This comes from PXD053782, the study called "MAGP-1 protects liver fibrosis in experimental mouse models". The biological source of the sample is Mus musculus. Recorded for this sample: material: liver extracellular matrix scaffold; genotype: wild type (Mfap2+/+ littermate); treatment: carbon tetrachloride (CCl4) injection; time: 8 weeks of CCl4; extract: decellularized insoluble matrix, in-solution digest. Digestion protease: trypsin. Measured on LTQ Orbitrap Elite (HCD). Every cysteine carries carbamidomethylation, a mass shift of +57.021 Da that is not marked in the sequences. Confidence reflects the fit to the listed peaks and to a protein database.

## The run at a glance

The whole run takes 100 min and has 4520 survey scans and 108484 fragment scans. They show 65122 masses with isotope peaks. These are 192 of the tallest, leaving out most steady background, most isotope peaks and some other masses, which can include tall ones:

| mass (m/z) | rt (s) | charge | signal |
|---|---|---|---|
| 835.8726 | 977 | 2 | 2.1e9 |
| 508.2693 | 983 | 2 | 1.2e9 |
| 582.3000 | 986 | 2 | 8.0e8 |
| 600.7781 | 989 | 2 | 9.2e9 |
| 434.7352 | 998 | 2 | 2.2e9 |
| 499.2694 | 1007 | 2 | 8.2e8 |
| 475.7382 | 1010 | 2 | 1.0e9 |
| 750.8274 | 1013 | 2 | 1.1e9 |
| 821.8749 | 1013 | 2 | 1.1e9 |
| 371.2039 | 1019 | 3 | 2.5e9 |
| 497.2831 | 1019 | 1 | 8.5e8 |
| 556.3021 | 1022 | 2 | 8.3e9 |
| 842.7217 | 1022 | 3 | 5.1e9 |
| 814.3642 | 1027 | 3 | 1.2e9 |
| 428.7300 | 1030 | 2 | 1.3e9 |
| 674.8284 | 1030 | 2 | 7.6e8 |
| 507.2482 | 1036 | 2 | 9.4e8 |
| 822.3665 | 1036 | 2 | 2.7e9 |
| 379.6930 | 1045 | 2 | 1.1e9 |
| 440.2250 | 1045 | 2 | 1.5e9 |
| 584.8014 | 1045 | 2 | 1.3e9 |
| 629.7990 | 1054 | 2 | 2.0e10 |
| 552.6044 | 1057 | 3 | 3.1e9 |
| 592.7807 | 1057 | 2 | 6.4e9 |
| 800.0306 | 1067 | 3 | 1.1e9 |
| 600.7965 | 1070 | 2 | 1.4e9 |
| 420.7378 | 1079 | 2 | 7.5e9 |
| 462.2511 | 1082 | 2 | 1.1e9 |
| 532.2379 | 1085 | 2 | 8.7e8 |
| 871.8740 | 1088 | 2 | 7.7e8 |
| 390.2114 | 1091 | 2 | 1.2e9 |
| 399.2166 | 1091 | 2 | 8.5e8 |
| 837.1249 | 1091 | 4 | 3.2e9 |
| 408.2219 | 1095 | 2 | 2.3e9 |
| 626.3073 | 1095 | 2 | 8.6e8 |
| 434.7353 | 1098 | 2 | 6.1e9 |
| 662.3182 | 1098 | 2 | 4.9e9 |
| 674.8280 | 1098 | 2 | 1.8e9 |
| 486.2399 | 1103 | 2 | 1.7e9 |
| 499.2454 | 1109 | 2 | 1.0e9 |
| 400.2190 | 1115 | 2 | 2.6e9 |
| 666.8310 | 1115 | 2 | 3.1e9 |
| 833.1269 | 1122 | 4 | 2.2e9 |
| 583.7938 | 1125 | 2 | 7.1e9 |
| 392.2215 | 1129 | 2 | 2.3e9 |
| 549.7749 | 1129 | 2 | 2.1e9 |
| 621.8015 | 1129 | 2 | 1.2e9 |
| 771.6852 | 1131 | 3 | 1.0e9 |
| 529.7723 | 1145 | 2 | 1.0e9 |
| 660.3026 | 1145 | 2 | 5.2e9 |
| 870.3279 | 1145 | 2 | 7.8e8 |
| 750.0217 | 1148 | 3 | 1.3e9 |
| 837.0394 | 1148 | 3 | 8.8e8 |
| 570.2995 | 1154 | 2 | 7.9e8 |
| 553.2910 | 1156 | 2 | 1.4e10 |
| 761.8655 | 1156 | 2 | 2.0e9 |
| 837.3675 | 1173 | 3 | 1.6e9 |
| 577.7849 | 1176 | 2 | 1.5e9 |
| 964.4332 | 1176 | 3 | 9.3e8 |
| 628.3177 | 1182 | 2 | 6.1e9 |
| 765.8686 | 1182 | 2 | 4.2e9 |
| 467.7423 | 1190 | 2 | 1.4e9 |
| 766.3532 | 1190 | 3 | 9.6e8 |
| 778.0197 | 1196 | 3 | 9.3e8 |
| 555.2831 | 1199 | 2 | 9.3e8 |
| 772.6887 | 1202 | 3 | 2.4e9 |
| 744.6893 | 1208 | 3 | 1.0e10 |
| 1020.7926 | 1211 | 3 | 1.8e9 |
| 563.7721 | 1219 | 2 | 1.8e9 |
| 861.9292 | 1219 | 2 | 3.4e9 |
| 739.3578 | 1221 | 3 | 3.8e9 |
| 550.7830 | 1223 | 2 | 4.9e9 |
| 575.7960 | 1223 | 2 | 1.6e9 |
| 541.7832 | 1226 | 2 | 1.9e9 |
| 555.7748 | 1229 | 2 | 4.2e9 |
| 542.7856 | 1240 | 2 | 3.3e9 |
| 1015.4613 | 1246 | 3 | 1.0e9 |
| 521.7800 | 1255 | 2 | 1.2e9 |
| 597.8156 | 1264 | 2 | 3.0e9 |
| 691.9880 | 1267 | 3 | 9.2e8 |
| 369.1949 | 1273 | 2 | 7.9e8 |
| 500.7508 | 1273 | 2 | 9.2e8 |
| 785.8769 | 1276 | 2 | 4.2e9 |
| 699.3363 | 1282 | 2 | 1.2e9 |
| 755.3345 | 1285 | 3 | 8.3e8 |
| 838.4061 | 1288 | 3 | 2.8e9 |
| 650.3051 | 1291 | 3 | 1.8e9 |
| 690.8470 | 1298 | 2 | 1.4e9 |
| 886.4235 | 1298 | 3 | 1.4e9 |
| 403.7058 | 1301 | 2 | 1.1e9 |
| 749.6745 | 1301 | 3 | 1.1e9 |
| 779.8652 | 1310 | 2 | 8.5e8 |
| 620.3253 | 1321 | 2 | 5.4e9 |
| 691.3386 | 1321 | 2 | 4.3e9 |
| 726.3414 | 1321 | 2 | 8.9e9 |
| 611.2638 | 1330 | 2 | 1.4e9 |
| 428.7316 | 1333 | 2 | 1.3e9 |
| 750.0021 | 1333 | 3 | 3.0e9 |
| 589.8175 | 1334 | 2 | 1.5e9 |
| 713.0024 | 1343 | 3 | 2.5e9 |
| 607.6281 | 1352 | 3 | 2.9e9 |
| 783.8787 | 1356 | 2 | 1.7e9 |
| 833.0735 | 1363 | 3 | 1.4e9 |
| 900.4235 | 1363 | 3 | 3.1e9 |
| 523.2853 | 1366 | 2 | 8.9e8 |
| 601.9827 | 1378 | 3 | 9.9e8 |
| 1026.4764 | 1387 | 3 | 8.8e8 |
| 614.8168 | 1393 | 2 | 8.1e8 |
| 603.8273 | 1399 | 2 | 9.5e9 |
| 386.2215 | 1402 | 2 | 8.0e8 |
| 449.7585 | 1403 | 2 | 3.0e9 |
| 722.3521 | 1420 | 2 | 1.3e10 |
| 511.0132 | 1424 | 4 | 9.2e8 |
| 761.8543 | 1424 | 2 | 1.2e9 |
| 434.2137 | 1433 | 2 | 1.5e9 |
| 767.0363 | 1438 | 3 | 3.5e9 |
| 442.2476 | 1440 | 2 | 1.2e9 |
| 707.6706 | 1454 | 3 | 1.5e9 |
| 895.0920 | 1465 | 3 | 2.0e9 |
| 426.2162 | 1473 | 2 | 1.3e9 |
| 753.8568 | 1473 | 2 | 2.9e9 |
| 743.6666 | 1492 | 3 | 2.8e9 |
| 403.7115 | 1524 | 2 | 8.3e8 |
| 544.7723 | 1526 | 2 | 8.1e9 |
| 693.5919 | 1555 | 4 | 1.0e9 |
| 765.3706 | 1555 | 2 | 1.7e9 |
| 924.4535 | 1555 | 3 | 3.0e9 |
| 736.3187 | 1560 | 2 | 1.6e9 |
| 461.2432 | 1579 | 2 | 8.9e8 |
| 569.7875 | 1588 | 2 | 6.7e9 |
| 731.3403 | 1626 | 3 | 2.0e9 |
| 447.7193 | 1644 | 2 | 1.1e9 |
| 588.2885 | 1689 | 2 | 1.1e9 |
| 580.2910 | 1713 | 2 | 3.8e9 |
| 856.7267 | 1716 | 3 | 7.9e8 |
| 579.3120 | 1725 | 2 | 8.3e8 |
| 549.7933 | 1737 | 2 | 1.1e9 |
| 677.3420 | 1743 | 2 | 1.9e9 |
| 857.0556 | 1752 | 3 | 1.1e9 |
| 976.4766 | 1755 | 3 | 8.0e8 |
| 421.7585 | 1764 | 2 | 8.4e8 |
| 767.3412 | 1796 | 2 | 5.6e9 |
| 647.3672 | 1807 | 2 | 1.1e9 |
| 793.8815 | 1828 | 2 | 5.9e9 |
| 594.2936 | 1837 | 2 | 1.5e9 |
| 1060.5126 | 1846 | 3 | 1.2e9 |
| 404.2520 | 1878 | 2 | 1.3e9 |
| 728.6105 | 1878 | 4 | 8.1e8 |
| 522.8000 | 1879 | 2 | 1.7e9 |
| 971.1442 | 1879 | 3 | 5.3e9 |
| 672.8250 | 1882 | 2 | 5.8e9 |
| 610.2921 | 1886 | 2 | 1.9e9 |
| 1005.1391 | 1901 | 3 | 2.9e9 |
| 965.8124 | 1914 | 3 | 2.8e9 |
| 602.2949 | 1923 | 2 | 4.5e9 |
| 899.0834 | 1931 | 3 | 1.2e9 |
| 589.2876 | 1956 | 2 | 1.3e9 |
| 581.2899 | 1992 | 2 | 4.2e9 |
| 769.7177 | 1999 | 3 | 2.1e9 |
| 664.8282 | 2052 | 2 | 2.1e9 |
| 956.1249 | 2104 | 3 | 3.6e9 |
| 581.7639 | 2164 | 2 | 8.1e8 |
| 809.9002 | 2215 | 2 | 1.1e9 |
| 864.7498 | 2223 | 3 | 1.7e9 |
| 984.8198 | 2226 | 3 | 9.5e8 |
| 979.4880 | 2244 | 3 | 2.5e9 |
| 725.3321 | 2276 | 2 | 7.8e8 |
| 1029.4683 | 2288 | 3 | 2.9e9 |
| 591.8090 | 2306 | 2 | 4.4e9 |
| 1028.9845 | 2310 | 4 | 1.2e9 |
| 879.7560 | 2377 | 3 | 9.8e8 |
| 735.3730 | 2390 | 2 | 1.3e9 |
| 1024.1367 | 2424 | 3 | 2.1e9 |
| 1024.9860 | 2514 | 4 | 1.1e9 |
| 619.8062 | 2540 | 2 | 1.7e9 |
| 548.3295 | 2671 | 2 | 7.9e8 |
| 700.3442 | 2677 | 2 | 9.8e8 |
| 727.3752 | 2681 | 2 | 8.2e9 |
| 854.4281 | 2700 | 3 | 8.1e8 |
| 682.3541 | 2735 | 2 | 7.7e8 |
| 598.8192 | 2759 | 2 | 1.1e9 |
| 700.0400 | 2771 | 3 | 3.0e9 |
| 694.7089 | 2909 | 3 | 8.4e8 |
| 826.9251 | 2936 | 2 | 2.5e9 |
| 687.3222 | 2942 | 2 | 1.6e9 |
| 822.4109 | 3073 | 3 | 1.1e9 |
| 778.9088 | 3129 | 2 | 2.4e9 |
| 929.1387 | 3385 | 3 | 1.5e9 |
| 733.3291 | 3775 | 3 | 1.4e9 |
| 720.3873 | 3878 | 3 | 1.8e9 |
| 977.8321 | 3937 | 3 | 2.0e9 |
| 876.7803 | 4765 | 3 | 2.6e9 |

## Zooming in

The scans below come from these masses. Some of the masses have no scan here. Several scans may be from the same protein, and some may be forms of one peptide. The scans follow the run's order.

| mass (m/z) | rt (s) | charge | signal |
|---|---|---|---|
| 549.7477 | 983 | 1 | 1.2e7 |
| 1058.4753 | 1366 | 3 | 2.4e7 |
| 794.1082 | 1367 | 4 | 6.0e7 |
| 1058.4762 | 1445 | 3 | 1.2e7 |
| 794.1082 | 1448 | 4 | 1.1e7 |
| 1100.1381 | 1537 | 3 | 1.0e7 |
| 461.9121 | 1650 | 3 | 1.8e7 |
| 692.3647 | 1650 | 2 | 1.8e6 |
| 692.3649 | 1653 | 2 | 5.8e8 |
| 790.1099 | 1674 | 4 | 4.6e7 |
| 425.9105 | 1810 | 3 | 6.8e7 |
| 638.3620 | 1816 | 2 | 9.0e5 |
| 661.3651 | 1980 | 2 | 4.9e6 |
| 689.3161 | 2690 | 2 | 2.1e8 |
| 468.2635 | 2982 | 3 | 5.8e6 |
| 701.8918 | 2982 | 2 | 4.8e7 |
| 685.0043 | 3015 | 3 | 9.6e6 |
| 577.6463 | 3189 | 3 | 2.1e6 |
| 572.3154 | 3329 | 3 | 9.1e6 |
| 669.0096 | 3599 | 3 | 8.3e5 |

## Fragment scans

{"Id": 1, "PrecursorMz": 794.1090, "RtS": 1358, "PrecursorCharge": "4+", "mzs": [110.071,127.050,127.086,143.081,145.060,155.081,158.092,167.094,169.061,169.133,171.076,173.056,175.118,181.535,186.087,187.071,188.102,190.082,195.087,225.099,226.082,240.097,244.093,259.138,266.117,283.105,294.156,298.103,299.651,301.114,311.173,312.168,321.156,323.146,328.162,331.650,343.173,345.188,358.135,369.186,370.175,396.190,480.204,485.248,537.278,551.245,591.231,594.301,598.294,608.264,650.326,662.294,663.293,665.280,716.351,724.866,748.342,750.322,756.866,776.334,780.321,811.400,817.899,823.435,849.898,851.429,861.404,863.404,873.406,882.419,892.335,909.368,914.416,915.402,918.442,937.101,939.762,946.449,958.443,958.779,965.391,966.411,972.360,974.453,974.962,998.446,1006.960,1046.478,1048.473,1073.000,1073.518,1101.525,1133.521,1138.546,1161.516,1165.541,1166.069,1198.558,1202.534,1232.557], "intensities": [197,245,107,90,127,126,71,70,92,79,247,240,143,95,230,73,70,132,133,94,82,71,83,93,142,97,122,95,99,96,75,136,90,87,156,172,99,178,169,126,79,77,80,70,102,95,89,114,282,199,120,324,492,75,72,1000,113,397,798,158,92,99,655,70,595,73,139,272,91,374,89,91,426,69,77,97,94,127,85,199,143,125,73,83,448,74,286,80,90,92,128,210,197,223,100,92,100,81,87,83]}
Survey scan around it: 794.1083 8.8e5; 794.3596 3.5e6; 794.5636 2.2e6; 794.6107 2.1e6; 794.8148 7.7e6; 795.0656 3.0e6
Sequences that fit:
  GDQGPMGHQGPVGQEGEPGRP[+15.9949]GSP[+15.9949]GLP[+15.9949]GM[+15.9949]P[+15.9949]GR: 30%
  GDQGPMGHQGPVGQEGEP[+15.9949]GRP[+15.9949]GSPGLP[+15.9949]GM[+15.9949]P[+15.9949]GR: 30%
  GDQGPMGHQGPVGQEGEP[+15.9949]GRPGSP[+15.9949]GLP[+15.9949]GM[+15.9949]P[+15.9949]GR: 10%
The site of the modification is ambiguous.
Source protein: Collagen alpha-2(IV) chain (Col4a2, P08122), if the peptide is right
Peak annotations for the first candidate: {"110.071": "Imm-H", "145.060": "a2", "158.092": "y1-NH3", "173.056": "b2", "175.118": "y1", "283.105": "b3-H2O", "299.651": "y6-CH4SO^2", "301.114": "b3", "311.173": "internal GPVG", "323.146": "internal GHQ", "328.162": "y3-NH3", "331.650": "y6^2", "345.188": "y3", "358.135": "b4", "485.248": "y5-CH4SO", "598.294": "y6-CH4SO", "608.264": "internal PMGHQG", "662.294": "y6", "665.280": "b14-NH3^2", "724.866": "y15-CH4SO^2", "748.342": "y15-NH3^2", "756.866": "y15^2", "817.899": "y17-CH4SO^2", "849.898": "y17^2", "863.404": "y26^3", "882.419": "y18-CH4SO^2", "914.416": "y18^2", "958.443": "y29^3", "958.779": "y29^3+i", "965.391": "b10", "974.962": "y20-CH4SO^2", "998.446": "y20-NH3^2", "1006.960": "y20^2", "1101.525": "y23-CH4SO^2", "1133.521": "y23^2", "1138.546": "y12-CH4SO", "1161.516": "b12", "1202.534": "y12"}

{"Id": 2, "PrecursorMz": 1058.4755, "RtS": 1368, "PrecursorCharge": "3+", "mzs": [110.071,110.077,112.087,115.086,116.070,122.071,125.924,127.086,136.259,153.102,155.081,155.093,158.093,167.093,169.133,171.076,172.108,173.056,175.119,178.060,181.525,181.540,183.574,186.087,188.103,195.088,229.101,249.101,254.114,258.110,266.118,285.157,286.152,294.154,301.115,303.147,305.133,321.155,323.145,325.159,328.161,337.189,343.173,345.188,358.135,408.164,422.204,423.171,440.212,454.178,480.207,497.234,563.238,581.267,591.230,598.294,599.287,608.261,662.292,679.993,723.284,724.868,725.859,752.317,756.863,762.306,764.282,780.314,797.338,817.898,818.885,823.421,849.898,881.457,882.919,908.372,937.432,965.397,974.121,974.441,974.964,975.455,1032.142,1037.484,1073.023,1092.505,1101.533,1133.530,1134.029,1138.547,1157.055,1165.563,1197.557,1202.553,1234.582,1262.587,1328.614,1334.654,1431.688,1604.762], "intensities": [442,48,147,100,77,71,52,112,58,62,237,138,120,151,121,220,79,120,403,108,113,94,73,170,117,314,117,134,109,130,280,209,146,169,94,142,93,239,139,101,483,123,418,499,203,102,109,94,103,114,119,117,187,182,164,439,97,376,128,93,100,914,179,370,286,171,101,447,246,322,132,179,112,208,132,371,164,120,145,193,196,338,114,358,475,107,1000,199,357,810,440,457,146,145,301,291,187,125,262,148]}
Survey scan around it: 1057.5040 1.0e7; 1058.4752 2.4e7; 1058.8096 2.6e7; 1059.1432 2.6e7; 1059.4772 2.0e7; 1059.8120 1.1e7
Sequences that fit:
  GDQGPMGHQGPVGQEGEPGRP[+15.9949]GSP[+15.9949]GLP[+15.9949]GM[+15.9949]P[+15.9949]GR: 30%
Source protein: Collagen alpha-2(IV) chain (Col4a2, P08122), if the peptide is right
Peak annotations: {"110.071": "Imm-H", "112.087": "Imm-R-NH3", "158.093": "y1-NH3", "173.056": "b2", "175.119": "y1", "258.110": "internal P[+15.9949]GS", "285.157": "internal VGQ", "301.115": "b3", "323.145": "internal GHQ", "328.161": "y3-NH3", "345.188": "y3", "358.135": "b4", "581.267": "b12^2", "598.294": "y6-CH4SO", "608.261": "internal PMGHQG", "662.292": "y6", "724.868": "y15-CH4SO^2", "752.317": "a8", "756.863": "y15^2", "762.306": "b8-H2O", "780.314": "b8", "817.898": "y17-CH4SO^2", "849.898": "y17^2", "908.372": "b9", "965.397": "b10", "1101.533": "y23-CH4SO^2", "1133.530": "y23^2", "1134.029": "y23^2+i", "1138.547": "y12-CH4SO", "1165.563": "y24-CH4SO^2", "1197.557": "y24^2", "1202.553": "y12"}

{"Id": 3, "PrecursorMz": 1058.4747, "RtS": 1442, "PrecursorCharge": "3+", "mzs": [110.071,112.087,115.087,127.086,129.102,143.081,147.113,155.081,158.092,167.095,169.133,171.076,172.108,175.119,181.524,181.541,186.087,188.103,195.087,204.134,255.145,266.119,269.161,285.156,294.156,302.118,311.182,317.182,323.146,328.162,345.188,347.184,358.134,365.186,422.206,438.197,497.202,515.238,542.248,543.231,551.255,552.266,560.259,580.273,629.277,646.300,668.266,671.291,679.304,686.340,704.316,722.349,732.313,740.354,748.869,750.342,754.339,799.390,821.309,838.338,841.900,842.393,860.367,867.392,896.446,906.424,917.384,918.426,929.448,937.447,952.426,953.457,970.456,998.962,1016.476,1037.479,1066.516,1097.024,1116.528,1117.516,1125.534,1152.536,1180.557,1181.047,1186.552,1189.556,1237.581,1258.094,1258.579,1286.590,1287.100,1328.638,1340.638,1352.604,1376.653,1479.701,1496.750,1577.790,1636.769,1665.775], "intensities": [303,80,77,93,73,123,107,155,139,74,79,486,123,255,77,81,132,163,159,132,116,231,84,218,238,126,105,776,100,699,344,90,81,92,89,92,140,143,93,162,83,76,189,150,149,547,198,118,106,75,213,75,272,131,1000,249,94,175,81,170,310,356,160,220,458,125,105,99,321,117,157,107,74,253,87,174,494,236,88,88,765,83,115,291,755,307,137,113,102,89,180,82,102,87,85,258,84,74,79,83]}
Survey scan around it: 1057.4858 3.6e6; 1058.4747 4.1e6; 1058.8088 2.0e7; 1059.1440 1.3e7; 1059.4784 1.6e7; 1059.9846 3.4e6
Sequences that fit:
  GDQGPM[+15.9949]GHQGPVGQEGEPGRP[+15.9949]GSP[+15.9949]GLP[+15.9949]GMP[+15.9949]GR: 45%
  GDQGP[+15.9949]MGHQGPVGQEGEPGRP[+15.9949]GSP[+15.9949]GLP[+15.9949]GMP[+15.9949]GR: 25%
The site of the modification is ambiguous.
Source protein: Collagen alpha-2(IV) chain (Col4a2, P08122), if the peptide is right
Peak annotations for the first candidate: {"110.071": "Imm-H", "112.087": "Imm-R-NH3", "127.086": "internal GP-CO", "143.081": "internal P[+15.9949]G-CO", "155.081": "internal GP", "158.092": "y1-NH3", "167.095": "internal GH-CO", "171.076": "internal P[+15.9949]G", "175.119": "y1", "186.087": "internal QG", "195.087": "internal GH", "285.156": "internal VGQ", "302.118": "internal GPM[+15.9949]", "311.182": "internal PGR", "323.146": "internal GHQ", "328.162": "y3-NH3", "345.188": "y3", "358.134": "b4", "629.277": "y6-NH3", "646.300": "y6", "740.354": "y15-NH3^2", "748.869": "y15^2", "799.390": "y8-NH3", "841.900": "y17^2", "860.367": "b9-CH4SO", "906.424": "y18^2", "917.384": "b10-CH4SO", "929.448": "y9", "970.456": "y19^2", "998.962": "y20^2", "1016.476": "y10", "1097.024": "y22^2", "1116.528": "y23-H2O^2", "1125.534": "y23^2", "1180.557": "y24-H2O^2", "1181.047": "y24-NH3^2", "1186.552": "y12", "1189.556": "y24^2", "1258.094": "y25^2", "1286.590": "y26^2", "1287.100": "y26^2+i", "1479.701": "y15-NH3", "1496.750": "y15", "1665.775": "y17-NH3"}

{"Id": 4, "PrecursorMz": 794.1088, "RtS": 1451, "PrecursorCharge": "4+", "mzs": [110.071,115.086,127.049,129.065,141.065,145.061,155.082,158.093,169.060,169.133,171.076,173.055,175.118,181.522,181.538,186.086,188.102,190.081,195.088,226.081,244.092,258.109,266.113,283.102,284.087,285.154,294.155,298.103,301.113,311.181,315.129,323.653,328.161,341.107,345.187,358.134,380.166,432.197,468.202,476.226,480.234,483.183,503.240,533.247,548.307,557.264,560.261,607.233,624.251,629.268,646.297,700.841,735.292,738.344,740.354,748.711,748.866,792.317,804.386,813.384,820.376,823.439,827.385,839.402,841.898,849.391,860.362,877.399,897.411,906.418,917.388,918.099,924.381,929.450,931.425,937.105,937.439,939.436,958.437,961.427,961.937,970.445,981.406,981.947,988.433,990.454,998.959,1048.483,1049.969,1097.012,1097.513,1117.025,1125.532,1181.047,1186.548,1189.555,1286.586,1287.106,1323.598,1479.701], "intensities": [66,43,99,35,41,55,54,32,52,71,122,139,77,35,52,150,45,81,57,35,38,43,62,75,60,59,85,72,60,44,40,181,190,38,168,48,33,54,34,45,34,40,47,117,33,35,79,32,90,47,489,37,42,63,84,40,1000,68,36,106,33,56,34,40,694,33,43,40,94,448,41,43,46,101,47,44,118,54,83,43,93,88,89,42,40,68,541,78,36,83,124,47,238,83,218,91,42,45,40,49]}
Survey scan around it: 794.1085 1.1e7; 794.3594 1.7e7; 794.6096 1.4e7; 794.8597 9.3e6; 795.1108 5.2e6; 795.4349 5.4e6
Sequences that fit:
  GDQGPM[+15.9949]GHQGPVGQEGEPGRP[+15.9949]GSP[+15.9949]GLP[+15.9949]GMP[+15.9949]GR: 40%
  GDQGP[+15.9949]MGHQGPVGQEGEPGRP[+15.9949]GSP[+15.9949]GLP[+15.9949]GMP[+15.9949]GR: 30%
The site of the modification is ambiguous.
Source protein: Collagen alpha-2(IV) chain (Col4a2, P08122), if the peptide is right
Peak annotations for the first candidate: {"110.071": "Imm-H", "145.061": "a2", "155.082": "internal GP", "158.093": "y1-NH3", "171.076": "internal P[+15.9949]G", "173.055": "b2", "175.118": "y1", "186.086": "internal QG", "195.088": "internal GH", "244.092": "internal DQ", "258.109": "internal QE", "283.102": "b3-H2O", "284.087": "b3-NH3", "285.154": "internal VGQ", "301.113": "b3", "311.181": "internal PGR", "315.129": "internal GQE", "323.653": "y6^2", "328.161": "y3-NH3", "341.107": "b4-NH3", "345.187": "y3", "358.134": "b4", "380.166": "internal GHQG", "476.226": "y4", "533.247": "y5", "624.251": "internal PM[+15.9949]GHQG", "629.268": "y6-NH3", "646.297": "y6", "740.354": "y15-NH3^2", "748.866": "y15^2", "804.386": "y16-H2O^2", "813.384": "y16^2", "841.898": "y17^2", "860.362": "b9-CH4SO", "897.411": "y18-H2O^2", "906.418": "y18^2", "917.388": "b10-CH4SO", "929.450": "y9", "939.436": "y28^3", "958.437": "y29^3", "961.937": "y19-NH3^2", "970.445": "y19^2", "990.454": "y20-NH3^2", "998.959": "y20^2", "1048.483": "y21^2", "1097.012": "y22^2", "1097.513": "y22^2+i", "1117.025": "y23-NH3^2", "1125.532": "y23^2", "1181.047": "y24-NH3^2", "1186.548": "y12", "1189.555": "y24^2", "1286.586": "y26^2", "1479.701": "y15-NH3"}

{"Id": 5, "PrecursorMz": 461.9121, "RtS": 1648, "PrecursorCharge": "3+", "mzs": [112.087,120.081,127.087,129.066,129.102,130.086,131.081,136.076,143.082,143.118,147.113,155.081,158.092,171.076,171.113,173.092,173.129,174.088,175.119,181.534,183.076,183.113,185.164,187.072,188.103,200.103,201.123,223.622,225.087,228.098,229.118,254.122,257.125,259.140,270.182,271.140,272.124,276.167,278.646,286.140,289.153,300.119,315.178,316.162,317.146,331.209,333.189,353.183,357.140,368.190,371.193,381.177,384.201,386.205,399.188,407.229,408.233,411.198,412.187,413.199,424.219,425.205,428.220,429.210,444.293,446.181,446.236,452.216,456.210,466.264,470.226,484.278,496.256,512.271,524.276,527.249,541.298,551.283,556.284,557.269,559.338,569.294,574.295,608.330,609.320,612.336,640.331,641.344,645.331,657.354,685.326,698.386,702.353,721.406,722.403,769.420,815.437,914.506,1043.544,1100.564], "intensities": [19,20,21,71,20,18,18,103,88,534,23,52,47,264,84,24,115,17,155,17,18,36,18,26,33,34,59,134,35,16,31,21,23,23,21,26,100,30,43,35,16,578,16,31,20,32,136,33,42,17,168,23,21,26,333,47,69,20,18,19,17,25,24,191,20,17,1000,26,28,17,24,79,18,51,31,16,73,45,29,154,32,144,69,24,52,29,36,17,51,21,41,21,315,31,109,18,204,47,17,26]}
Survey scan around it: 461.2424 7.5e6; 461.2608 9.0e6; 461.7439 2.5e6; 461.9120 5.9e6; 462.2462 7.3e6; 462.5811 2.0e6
Sequences that fit:
  GIP[+15.9949]GEVLGAQP[+15.9949]GTR: 90%
Source protein: Collagen alpha-2(IV) chain (Col4a2, P08122)
Peak annotations: {"112.087": "Imm-R-NH3", "129.066": "internal GA", "143.082": "internal P[+15.9949]G-CO", "143.118": "a2", "158.092": "y1-NH3", "171.076": "internal P[+15.9949]G", "171.113": "b2", "175.119": "y1", "187.072": "internal GE", "200.103": "internal AQ", "201.123": "internal EV-CO", "223.622": "y4^2", "229.118": "internal EV", "257.125": "internal GAQ", "259.140": "y2-NH3", "270.182": "internal VLG", "272.124": "internal P[+15.9949]GT", "276.167": "y2", "278.646": "y5-H2O^2", "286.140": "internal GEV", "300.119": "internal P[+15.9949]GE", "315.178": "y3-H2O", "316.162": "y3-NH3", "333.189": "y3", "399.188": "internal P[+15.9949]GEV", "429.210": "y4-NH3", "446.236": "y4", "452.216": "b5-H2O", "470.226": "b5", "512.271": "internal P[+15.9949]GEVL", "541.298": "a6", "551.283": "b6-H2O", "556.284": "y5-H2O", "557.269": "y5-NH3", "569.294": "b6", "574.295": "y5", "645.331": "y6", "685.326": "y7-NH3", "702.353": "y7", "815.437": "y8", "914.506": "y9", "1043.544": "y10", "1100.564": "y11"}

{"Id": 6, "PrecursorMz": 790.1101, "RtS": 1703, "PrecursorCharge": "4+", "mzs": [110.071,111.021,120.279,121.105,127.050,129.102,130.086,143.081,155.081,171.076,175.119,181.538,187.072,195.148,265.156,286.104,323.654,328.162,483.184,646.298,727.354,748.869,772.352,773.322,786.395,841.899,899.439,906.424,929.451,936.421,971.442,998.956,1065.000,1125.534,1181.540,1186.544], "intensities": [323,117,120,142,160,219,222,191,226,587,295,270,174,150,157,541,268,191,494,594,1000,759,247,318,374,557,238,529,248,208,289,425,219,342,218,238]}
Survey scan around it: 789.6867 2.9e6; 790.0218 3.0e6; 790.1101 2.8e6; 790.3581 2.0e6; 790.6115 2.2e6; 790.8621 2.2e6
Sequences that fit:
  GDQGPMGHQGPVGQEGEPGRP[+15.9949]GSP[+15.9949]GLP[+15.9949]GMP[+15.9949]GR: 35%
Source protein: Collagen alpha-2(IV) chain (Col4a2, P08122), if the peptide is right
Peak annotations: {"110.071": "Imm-H", "143.081": "internal P[+15.9949]G-CO", "155.081": "internal GP", "171.076": "internal P[+15.9949]G", "175.119": "y1", "187.072": "internal EG", "323.654": "y6^2", "328.162": "y3-NH3", "646.298": "y6", "748.869": "y15^2", "841.899": "y17^2", "906.424": "y18^2", "929.451": "y9", "998.956": "y20^2", "1125.534": "y23^2", "1186.544": "y12"}

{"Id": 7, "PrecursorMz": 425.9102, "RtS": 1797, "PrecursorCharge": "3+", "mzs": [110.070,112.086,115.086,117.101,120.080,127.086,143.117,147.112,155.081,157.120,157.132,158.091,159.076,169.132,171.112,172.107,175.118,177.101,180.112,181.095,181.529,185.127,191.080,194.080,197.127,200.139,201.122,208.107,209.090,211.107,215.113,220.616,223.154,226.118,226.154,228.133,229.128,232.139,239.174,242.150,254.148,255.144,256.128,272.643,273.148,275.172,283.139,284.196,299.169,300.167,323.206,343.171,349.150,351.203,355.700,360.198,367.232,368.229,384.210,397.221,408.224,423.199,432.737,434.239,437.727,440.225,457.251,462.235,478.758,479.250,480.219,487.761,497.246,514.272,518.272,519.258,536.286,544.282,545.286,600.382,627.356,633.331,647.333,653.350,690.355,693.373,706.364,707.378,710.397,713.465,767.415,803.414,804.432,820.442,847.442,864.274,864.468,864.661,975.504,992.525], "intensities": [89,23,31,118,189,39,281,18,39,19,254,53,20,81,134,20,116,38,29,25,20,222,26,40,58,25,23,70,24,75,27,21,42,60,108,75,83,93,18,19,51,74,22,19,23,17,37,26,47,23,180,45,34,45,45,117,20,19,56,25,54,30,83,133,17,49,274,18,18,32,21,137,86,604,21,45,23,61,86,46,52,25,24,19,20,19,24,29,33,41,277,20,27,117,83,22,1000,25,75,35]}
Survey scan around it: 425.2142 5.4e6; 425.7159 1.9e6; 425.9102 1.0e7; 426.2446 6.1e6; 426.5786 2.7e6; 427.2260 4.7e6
Sequences that fit:
  IAVQPGT[-18.0106]LGPQGR: 90%
Source protein: Collagen alpha-2(IV) chain (Col4a2, P08122)
Peak annotations: {"112.086": "Imm-R-NH3", "127.086": "internal PG-CO", "143.117": "internal AV-CO", "155.081": "internal PG", "157.132": "a2", "158.091": "y1-NH3", "169.132": "internal T[-18.0106]L-CO", "171.112": "internal AV", "175.118": "y1", "185.127": "b2", "197.127": "internal T[-18.0106]L", "200.139": "internal VQ-CO", "215.113": "y2-NH3", "220.616": "y4-NH3^2", "226.118": "internal QP", "228.133": "internal VQ", "229.128": "y4^2", "232.139": "y2", "254.148": "internal GT[-18.0106]L", "283.139": "internal QPG", "284.196": "b3", "299.169": "internal AVQ", "343.171": "y3-NH3", "351.203": "internal PGT[-18.0106]L", "355.700": "y7^2", "360.198": "y3", "384.210": "y8^2", "408.224": "internal PGT[-18.0106]LG", "432.737": "y9^2", "440.225": "y4-NH3", "457.251": "y4", "487.761": "y10-H2O^2", "497.246": "y5-NH3", "514.272": "y5", "627.356": "y6", "693.373": "y7-NH3", "710.397": "y7", "767.415": "y8", "847.442": "y9-NH3", "864.468": "y9", "975.504": "y10-NH3", "992.525": "y10"}

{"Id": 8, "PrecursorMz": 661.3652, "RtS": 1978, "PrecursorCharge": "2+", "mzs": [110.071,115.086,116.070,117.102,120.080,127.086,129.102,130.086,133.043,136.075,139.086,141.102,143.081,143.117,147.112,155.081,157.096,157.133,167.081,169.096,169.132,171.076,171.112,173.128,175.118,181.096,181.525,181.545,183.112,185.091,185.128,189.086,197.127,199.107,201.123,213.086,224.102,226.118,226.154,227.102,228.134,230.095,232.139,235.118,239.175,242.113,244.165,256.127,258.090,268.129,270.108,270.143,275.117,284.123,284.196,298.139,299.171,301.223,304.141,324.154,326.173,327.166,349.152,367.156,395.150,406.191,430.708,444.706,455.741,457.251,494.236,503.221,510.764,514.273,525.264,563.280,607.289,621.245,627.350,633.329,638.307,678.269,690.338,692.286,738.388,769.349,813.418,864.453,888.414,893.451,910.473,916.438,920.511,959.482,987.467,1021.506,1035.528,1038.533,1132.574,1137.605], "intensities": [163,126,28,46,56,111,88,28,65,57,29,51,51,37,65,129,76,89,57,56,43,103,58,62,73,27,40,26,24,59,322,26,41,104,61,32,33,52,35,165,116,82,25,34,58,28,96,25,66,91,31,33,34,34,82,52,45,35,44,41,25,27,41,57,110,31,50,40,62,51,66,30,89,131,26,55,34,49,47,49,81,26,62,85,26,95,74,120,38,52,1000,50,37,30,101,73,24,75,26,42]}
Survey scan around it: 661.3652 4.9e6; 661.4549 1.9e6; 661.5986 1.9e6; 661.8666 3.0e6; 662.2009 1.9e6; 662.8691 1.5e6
Against scan 7, this peptide measures about 46.01 Da heavier. The peaks in common include that scan's b2, b3, y1, y2, y4, y5 and y6. Moved by the same mass, divided by the ion's charge: that scan's y8 to 813.418, y9 to 910.473, y9^2 to 455.741, y10 to 1038.533.
Sequences that fit:
  IAVQPGT[+27.9949]LGPQGR: 90%
Source protein: Collagen alpha-2(IV) chain (Col4a2, P08122)
Peak annotations: {"157.133": "a2", "175.118": "y1", "185.128": "b2", "232.139": "y2", "284.123": "internal PGT[+27.9949]", "284.196": "b3", "299.171": "internal AVQ", "455.741": "y9^2", "457.251": "y4", "510.764": "y10-H2O^2", "514.273": "y5", "627.350": "y6", "738.388": "y7-H2O", "813.418": "y8", "893.451": "y9-NH3", "910.473": "y9", "1021.506": "y10-NH3", "1038.533": "y10", "1137.605": "y11"}

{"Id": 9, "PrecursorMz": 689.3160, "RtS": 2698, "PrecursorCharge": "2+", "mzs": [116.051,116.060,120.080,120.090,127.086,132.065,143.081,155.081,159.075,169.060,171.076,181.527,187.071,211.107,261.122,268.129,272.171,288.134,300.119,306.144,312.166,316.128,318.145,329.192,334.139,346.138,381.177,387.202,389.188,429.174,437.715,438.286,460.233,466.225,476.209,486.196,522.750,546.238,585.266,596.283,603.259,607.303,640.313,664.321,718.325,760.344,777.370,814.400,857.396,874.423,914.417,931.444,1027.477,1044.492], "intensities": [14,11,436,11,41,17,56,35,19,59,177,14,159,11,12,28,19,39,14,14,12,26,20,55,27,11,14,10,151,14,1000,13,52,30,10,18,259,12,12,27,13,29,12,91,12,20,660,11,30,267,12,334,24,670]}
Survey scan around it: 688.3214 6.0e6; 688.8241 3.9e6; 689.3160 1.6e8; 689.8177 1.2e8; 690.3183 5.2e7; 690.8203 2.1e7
Sequences that fit:
  EGFP[+15.9949]GPP[+15.9949]GFMGPR: 90%
Source protein: Collagen alpha-2(IV) chain (Col4a2, P08122)
Peak annotations: {"120.080": "Imm-F", "127.086": "internal GP-CO", "143.081": "internal P[+15.9949]G-CO", "155.081": "internal GP", "159.075": "a2", "169.060": "b2-H2O", "171.076": "internal P[+15.9949]G", "187.071": "b2", "211.107": "internal PP[+15.9949]", "261.122": "internal FP[+15.9949]", "268.129": "internal P[+15.9949]GP", "272.171": "y2", "306.144": "a3", "312.166": "y3-NH3", "316.128": "b3-H2O", "318.145": "internal GFP[+15.9949]", "329.192": "y3", "334.139": "b3", "381.177": "internal P[+15.9949]GPP[+15.9949]", "389.188": "y7^2", "429.174": "b4-H2O", "437.715": "y8^2", "460.233": "y4", "466.225": "y9^2", "486.196": "b5-H2O", "522.750": "y10^2", "546.238": "internal PP[+15.9949]GFM", "585.266": "internal P[+15.9949]GPP[+15.9949]GF", "596.283": "y11^2", "603.259": "internal PP[+15.9949]GFMG", "607.303": "y5", "664.321": "y6", "760.344": "y7-NH3", "777.370": "y7", "857.396": "y8-NH3", "874.423": "y8", "914.417": "y9-NH3", "931.444": "y9", "1044.492": "y10"}

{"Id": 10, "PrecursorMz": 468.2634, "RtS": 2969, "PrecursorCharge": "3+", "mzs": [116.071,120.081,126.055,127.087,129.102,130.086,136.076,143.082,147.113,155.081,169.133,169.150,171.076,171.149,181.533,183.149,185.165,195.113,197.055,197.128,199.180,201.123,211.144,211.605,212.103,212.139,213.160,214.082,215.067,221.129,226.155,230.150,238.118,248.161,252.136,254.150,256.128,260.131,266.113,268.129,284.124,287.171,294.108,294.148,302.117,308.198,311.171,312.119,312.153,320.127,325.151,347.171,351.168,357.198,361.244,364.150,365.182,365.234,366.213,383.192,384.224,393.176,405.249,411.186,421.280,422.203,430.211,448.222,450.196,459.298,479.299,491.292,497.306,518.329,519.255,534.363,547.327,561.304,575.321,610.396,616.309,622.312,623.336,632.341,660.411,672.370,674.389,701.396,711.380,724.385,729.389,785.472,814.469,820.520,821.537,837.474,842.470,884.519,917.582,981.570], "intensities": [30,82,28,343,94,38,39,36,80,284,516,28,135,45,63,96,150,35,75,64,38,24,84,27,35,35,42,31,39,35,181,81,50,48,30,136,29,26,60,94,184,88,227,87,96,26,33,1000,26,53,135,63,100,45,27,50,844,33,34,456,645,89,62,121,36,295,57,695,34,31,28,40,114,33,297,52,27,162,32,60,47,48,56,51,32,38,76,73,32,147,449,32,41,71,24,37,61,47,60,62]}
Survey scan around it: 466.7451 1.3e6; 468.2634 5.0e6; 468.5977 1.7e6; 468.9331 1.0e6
Sequences that fit:
  GPP[+15.9949]GPPPLILPGM[+15.9949]K: 70%
  GP[+15.9949]PGPPPLILPGM[+15.9949]K: 5%
The site of the modification is ambiguous.
Source protein: Collagen alpha-2(IV) chain (Col4a2, P08122), if the peptide is right
Peak annotations for the first candidate: {"127.087": "a2", "129.102": "y1-H2O", "130.086": "y1-NH3", "147.113": "y1", "155.081": "b2", "230.150": "y2-CH4SO", "252.136": "internal GPP", "268.129": "b3", "287.171": "y3-CH4SO", "294.148": "y2", "302.117": "internal PGM[+15.9949]", "308.198": "internal PPL", "325.151": "b4", "351.168": "y3", "365.182": "internal PP[+15.9949]GP", "384.224": "y4-CH4SO", "405.249": "internal PPPL", "421.280": "internal PPLI", "422.203": "b5", "430.211": "y4-H2O", "448.222": "y4", "491.292": "y9^2", "497.306": "y5-CH4SO", "518.329": "internal PPPLI", "519.255": "b6", "534.363": "internal PPLIL", "561.304": "y5", "575.321": "internal P[+15.9949]GPPPL", "616.309": "b7", "674.389": "y6", "701.396": "a8", "711.380": "b8-H2O", "729.389": "b8", "842.470": "b9", "884.519": "y8", "917.582": "y9-CH4SO", "981.570": "y9"}

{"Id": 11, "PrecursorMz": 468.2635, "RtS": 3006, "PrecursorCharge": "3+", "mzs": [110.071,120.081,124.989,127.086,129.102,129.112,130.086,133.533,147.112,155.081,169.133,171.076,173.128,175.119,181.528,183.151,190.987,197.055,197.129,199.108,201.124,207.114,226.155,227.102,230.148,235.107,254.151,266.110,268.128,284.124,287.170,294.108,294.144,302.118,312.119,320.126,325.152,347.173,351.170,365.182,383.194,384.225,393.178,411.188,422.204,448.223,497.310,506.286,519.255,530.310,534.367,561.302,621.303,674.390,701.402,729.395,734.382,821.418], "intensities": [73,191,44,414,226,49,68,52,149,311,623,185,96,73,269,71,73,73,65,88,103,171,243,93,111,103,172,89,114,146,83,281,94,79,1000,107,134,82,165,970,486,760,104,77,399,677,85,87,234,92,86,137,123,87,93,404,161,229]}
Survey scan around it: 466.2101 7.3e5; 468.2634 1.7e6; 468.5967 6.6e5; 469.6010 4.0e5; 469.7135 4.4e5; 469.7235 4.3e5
Sequences that fit:
  GPP[+15.9949]GPPPLILPGM[+15.9949]K: 50%
  GPP[+15.9949]GPPPLILP[+15.9949]GMK: 20%
The site of the modification is ambiguous.
Source protein: Collagen alpha-2(IV) chain (Col4a2, P08122), if the peptide is right
Peak annotations for the first candidate: {"127.086": "a2", "129.102": "y1-H2O", "130.086": "y1-NH3", "147.112": "y1", "155.081": "b2", "230.148": "y2-CH4SO", "268.128": "b3", "287.170": "y3-CH4SO", "294.144": "y2", "302.118": "internal PGM[+15.9949]", "325.152": "b4", "351.170": "y3", "365.182": "internal PP[+15.9949]GP", "384.225": "y4-CH4SO", "422.204": "b5", "448.223": "y4", "497.310": "y5-CH4SO", "519.255": "b6", "534.367": "internal PPLIL", "561.302": "y5", "674.390": "y6", "701.402": "a8", "729.395": "b8"}

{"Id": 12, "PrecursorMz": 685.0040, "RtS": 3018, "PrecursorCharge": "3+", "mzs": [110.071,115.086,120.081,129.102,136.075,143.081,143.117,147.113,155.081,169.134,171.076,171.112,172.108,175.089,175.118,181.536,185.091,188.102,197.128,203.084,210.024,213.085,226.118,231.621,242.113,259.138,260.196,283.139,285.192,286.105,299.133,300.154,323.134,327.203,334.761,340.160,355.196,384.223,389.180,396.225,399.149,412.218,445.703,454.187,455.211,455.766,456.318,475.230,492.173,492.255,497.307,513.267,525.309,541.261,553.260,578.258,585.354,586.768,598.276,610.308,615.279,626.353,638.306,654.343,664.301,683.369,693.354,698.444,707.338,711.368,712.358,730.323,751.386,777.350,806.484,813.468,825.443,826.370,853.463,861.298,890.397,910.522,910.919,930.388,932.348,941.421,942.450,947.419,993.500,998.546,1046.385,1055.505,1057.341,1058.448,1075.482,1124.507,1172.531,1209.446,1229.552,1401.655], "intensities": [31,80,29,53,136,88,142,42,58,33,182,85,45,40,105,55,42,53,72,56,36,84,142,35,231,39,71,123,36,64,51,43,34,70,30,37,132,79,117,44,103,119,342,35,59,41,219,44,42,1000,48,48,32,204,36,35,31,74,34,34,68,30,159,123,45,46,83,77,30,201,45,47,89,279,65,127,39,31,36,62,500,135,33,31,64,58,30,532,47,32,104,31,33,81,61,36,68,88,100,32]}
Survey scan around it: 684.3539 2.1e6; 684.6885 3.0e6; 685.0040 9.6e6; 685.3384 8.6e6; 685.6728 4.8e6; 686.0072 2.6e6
Sequences that fit:
  GLP[+15.9949]GALGEIGPQGP[+15.9949]P[+15.9949]GDP[+15.9949]GFR: 70%
Source protein: Collagen alpha-2(IV) chain (Col4a2, P08122), if the peptide is right
Peak annotations: {"120.081": "Imm-F", "143.081": "internal P[+15.9949]G-CO", "143.117": "a2", "155.081": "internal GP", "171.076": "internal P[+15.9949]G", "171.112": "b2", "175.118": "y1", "226.118": "internal PQ", "242.113": "internal P[+15.9949]GA", "283.139": "internal GPQ", "286.105": "internal P[+15.9949]GD", "299.133": "internal QGP[+15.9949]", "300.154": "internal LGE", "340.160": "internal GPQG", "355.196": "internal LP[+15.9949]GA", "384.223": "a5", "389.180": "y7^2", "396.225": "internal IGPQ", "399.149": "internal P[+15.9949]P[+15.9949]GD", "412.218": "b5", "445.703": "y8^2", "475.230": "y4-NH3", "492.255": "y4", "541.261": "internal P[+15.9949]GALGE", "578.258": "y11-NH3^2", "586.768": "y11^2", "615.279": "y12^2", "664.301": "y6", "683.369": "a8", "693.354": "b8-H2O", "711.368": "b8", "777.350": "y7", "890.397": "y8", "930.388": "y9-NH3", "947.419": "y9", "1058.448": "y10-NH3", "1075.482": "y10", "1172.531": "y11", "1229.552": "y12"}

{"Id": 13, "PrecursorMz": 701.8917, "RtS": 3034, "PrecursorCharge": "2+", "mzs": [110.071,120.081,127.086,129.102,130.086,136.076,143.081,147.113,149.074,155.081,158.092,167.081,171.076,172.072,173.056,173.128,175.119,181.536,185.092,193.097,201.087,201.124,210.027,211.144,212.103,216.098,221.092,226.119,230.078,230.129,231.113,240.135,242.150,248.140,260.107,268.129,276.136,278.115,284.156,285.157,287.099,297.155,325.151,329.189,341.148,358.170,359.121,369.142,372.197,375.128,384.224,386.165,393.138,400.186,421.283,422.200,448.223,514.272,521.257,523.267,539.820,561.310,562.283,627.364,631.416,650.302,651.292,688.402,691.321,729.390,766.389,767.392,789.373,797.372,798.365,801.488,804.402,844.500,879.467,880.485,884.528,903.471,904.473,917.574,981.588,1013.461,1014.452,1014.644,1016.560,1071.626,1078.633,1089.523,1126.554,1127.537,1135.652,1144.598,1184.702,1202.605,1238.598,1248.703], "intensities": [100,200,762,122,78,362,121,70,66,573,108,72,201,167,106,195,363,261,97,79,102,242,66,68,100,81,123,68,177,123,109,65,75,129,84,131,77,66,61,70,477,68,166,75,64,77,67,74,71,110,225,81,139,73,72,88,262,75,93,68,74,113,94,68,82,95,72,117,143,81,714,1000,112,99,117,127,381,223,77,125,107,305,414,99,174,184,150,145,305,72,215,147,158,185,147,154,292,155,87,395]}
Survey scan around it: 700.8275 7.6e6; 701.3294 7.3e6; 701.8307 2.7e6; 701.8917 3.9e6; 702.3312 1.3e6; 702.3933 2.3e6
Sequences that fit:
  GPP[+15.9949]GPPPLILP[+15.9949]GMK: 55%
  GPP[+15.9949]GPPPLILPGM[+15.9949]K: 20%
The site of the modification is ambiguous.
Source protein: Collagen alpha-2(IV) chain (Col4a2, P08122), if the peptide is right
Peak annotations for the first candidate: {"127.086": "a2", "129.102": "y1-H2O", "130.086": "y1-NH3", "147.113": "y1", "155.081": "b2", "240.135": "a3", "268.129": "b3", "297.155": "a4", "325.151": "b4", "421.283": "internal PPLI", "422.200": "b5", "448.223": "y4", "539.820": "y10^2", "561.310": "y5", "631.416": "internal PPPLIL", "729.390": "b8", "884.528": "y8", "981.588": "y9", "1078.633": "y10", "1135.652": "y11", "1248.703": "y12"}

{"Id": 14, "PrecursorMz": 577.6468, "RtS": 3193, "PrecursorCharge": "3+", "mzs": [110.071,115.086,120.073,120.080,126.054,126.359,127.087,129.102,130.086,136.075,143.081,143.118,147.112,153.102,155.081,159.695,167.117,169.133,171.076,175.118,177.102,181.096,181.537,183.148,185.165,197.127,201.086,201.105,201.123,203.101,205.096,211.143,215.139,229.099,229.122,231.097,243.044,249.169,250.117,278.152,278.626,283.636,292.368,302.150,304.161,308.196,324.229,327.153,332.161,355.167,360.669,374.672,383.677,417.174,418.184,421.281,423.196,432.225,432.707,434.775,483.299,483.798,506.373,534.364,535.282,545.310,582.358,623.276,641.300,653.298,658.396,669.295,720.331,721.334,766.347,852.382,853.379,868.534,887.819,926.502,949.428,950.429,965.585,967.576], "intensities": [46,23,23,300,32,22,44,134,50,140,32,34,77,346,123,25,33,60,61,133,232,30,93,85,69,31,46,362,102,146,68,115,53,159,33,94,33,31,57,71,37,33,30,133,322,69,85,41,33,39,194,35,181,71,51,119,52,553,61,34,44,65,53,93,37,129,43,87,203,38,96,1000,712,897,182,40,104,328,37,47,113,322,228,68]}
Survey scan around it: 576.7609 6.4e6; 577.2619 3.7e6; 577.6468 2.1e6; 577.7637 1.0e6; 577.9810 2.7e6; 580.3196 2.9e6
Sequences that fit:
  GDRGP[+15.9949]P[+15.9949]GPPPLILPGMK: 65%
  GDRGPP[+15.9949]GP[+15.9949]PPLILPGMK: 5%
The site of the modification is ambiguous.
Source protein: Collagen alpha-2(IV) chain (Col4a2, P08122), if the peptide is right
Peak annotations for the first candidate: {"129.102": "y1-H2O", "130.086": "y1-NH3", "147.112": "y1", "250.117": "b5^2", "278.152": "y2", "308.196": "internal PPL", "324.229": "internal PLI", "374.672": "b8-H2O^2", "383.677": "b8^2", "421.281": "internal PPLI", "423.196": "b9-H2O^2", "432.225": "y4", "434.775": "y8^2", "483.299": "y9^2", "534.364": "internal PPLIL", "545.310": "y5", "641.300": "a7", "658.396": "y6", "669.295": "b7", "766.347": "b8", "868.534": "y8", "965.585": "y9"}

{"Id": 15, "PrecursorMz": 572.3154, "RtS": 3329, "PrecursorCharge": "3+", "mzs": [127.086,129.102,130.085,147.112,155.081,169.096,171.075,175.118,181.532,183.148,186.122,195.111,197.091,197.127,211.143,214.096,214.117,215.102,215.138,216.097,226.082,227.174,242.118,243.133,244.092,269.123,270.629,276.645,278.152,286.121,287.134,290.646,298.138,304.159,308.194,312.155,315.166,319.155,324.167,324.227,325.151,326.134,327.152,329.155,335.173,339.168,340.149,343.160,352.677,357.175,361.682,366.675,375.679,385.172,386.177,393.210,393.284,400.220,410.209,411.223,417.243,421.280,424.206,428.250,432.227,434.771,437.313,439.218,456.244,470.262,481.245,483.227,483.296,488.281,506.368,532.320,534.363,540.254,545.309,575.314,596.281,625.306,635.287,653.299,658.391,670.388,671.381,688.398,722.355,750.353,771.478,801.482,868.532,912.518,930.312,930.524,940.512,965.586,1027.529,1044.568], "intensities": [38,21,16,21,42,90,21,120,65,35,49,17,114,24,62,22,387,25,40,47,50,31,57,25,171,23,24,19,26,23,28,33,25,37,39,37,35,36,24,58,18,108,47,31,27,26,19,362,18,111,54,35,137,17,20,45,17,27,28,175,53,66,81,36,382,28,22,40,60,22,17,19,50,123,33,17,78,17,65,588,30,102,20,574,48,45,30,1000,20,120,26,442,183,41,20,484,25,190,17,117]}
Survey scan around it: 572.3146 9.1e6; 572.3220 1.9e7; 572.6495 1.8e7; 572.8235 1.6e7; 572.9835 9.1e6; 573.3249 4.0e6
Sequences that fit:
  GDRGPP[+15.9949]GPPPLILPGMK: 75%
Source protein: Collagen alpha-2(IV) chain (Col4a2, P08122), if the peptide is right
Peak annotations: {"129.102": "y1-H2O", "130.085": "y1-NH3", "147.112": "y1", "242.118": "b5^2", "278.152": "y2", "286.121": "internal PGM", "308.194": "internal PPL", "324.227": "internal PLI", "325.151": "internal GPP[+15.9949]G", "327.152": "b7^2", "329.155": "b3", "335.173": "y3", "366.675": "b8-H2O^2", "375.679": "b8^2", "386.177": "b4", "421.280": "internal PPLI", "424.206": "b9^2", "432.227": "y4", "434.771": "y8^2", "437.313": "internal PLIL", "483.227": "b5", "483.296": "y9^2", "534.363": "internal PPLIL", "545.309": "y5", "575.314": "internal P[+15.9949]GPPPL", "596.281": "b6", "625.306": "a7", "635.287": "b7-H2O", "653.299": "b7", "658.391": "y6", "722.355": "a8", "750.353": "b8", "771.478": "y7", "868.532": "y8", "965.586": "y9"}

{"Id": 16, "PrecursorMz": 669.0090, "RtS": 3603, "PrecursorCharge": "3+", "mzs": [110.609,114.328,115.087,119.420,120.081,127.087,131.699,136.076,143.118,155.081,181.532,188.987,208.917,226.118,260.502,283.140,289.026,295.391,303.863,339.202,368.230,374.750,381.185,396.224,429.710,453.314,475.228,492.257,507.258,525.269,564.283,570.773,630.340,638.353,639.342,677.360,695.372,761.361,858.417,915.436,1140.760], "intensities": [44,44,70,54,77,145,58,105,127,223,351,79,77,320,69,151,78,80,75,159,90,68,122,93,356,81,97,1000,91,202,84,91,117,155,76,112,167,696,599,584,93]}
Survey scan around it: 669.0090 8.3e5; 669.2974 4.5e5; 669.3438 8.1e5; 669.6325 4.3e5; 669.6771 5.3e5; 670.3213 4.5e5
Sequences that fit:
  GLPGALGEIGPQGPPGDP[+15.9949]GFR: 35%
Source protein: Collagen alpha-2(IV) chain (Col4a2, P08122), if the peptide is right
Peak annotations: {"120.081": "Imm-F", "127.087": "internal PG-CO", "143.118": "a2", "155.081": "internal PG", "226.118": "internal PQ", "283.140": "internal GPQ", "339.202": "internal LPGA", "368.230": "a5", "381.185": "y7^2", "396.224": "b5", "429.710": "y8^2", "475.228": "y4-NH3", "492.257": "y4", "525.269": "internal PGALGE", "570.773": "y11^2", "677.360": "b8-H2O", "695.372": "b8", "761.361": "y7", "858.417": "y8", "915.436": "y9"}

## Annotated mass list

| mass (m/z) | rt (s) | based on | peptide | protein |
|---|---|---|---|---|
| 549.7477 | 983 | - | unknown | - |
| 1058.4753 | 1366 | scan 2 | GDQGPMGHQGPVGQEGEPGRP[+15.9949]GSP[+15.9949]GLP[+15.9949]GM[+15.9949]P[+15.9949]GR (only a guess) | Col4a2, if the peptide is right |
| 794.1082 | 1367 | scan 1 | GDQGPMGHQGPVGQEGEPGRP[+15.9949]GSP[+15.9949]GLP[+15.9949]GM[+15.9949]P[+15.9949]GR (only a guess) | Col4a2, if the peptide is right |
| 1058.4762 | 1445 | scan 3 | GDQGPM[+15.9949]GHQGPVGQEGEPGRP[+15.9949]GSP[+15.9949]GLP[+15.9949]GMP[+15.9949]GR (only a guess) | Col4a2, if the peptide is right |
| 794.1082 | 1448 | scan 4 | GDQGPM[+15.9949]GHQGPVGQEGEPGRP[+15.9949]GSP[+15.9949]GLP[+15.9949]GMP[+15.9949]GR (only a guess) | Col4a2, if the peptide is right |
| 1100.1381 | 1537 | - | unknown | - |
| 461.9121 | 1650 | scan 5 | GIP[+15.9949]GEVLGAQP[+15.9949]GTR | Col4a2 |
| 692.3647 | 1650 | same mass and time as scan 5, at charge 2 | GIP[+15.9949]GEVLGAQP[+15.9949]GTR | Col4a2 |
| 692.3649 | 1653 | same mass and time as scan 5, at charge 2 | GIP[+15.9949]GEVLGAQP[+15.9949]GTR | Col4a2 |
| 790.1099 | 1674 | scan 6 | GDQGPMGHQGPVGQEGEPGRP[+15.9949]GSP[+15.9949]GLP[+15.9949]GMP[+15.9949]GR (only a guess) | Col4a2, if the peptide is right |
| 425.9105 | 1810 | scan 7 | IAVQPGT[-18.0106]LGPQGR | Col4a2 |
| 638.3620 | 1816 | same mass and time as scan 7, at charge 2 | IAVQPGT[-18.0106]LGPQGR | Col4a2 |
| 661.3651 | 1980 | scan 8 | IAVQPGT[+27.9949]LGPQGR | Col4a2 |
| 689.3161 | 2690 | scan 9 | EGFP[+15.9949]GPP[+15.9949]GFMGPR | Col4a2 |
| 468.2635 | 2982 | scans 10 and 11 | GPP[+15.9949]GPPPLILPGM[+15.9949]K (uncertain) | Col4a2, if the peptide is right |
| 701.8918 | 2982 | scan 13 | GPP[+15.9949]GPPPLILP[+15.9949]GMK (uncertain) | Col4a2, if the peptide is right |
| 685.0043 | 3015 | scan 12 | GLP[+15.9949]GALGEIGPQGP[+15.9949]P[+15.9949]GDP[+15.9949]GFR (uncertain) | Col4a2, if the peptide is right |
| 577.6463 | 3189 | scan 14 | GDRGP[+15.9949]P[+15.9949]GPPPLILPGMK (uncertain) | Col4a2, if the peptide is right |
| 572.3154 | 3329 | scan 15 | GDRGPP[+15.9949]GPPPLILPGMK (uncertain) | Col4a2, if the peptide is right |
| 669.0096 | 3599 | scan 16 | GLPGALGEIGPQGPPGDP[+15.9949]GFR (only a guess) | Col4a2, if the peptide is right |

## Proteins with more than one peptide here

- Scans 5, 7, 8 and 9: 3 peptides of Collagen alpha-2(IV) chain (Col4a2, P08122). These scans cover residues 723-735, 766-779 and 1392-1404 of its 1707 residues. Scans 1, 2, 3, 4, 6, 10, 11, 12, 13, 14, 15 and 16 may belong here too.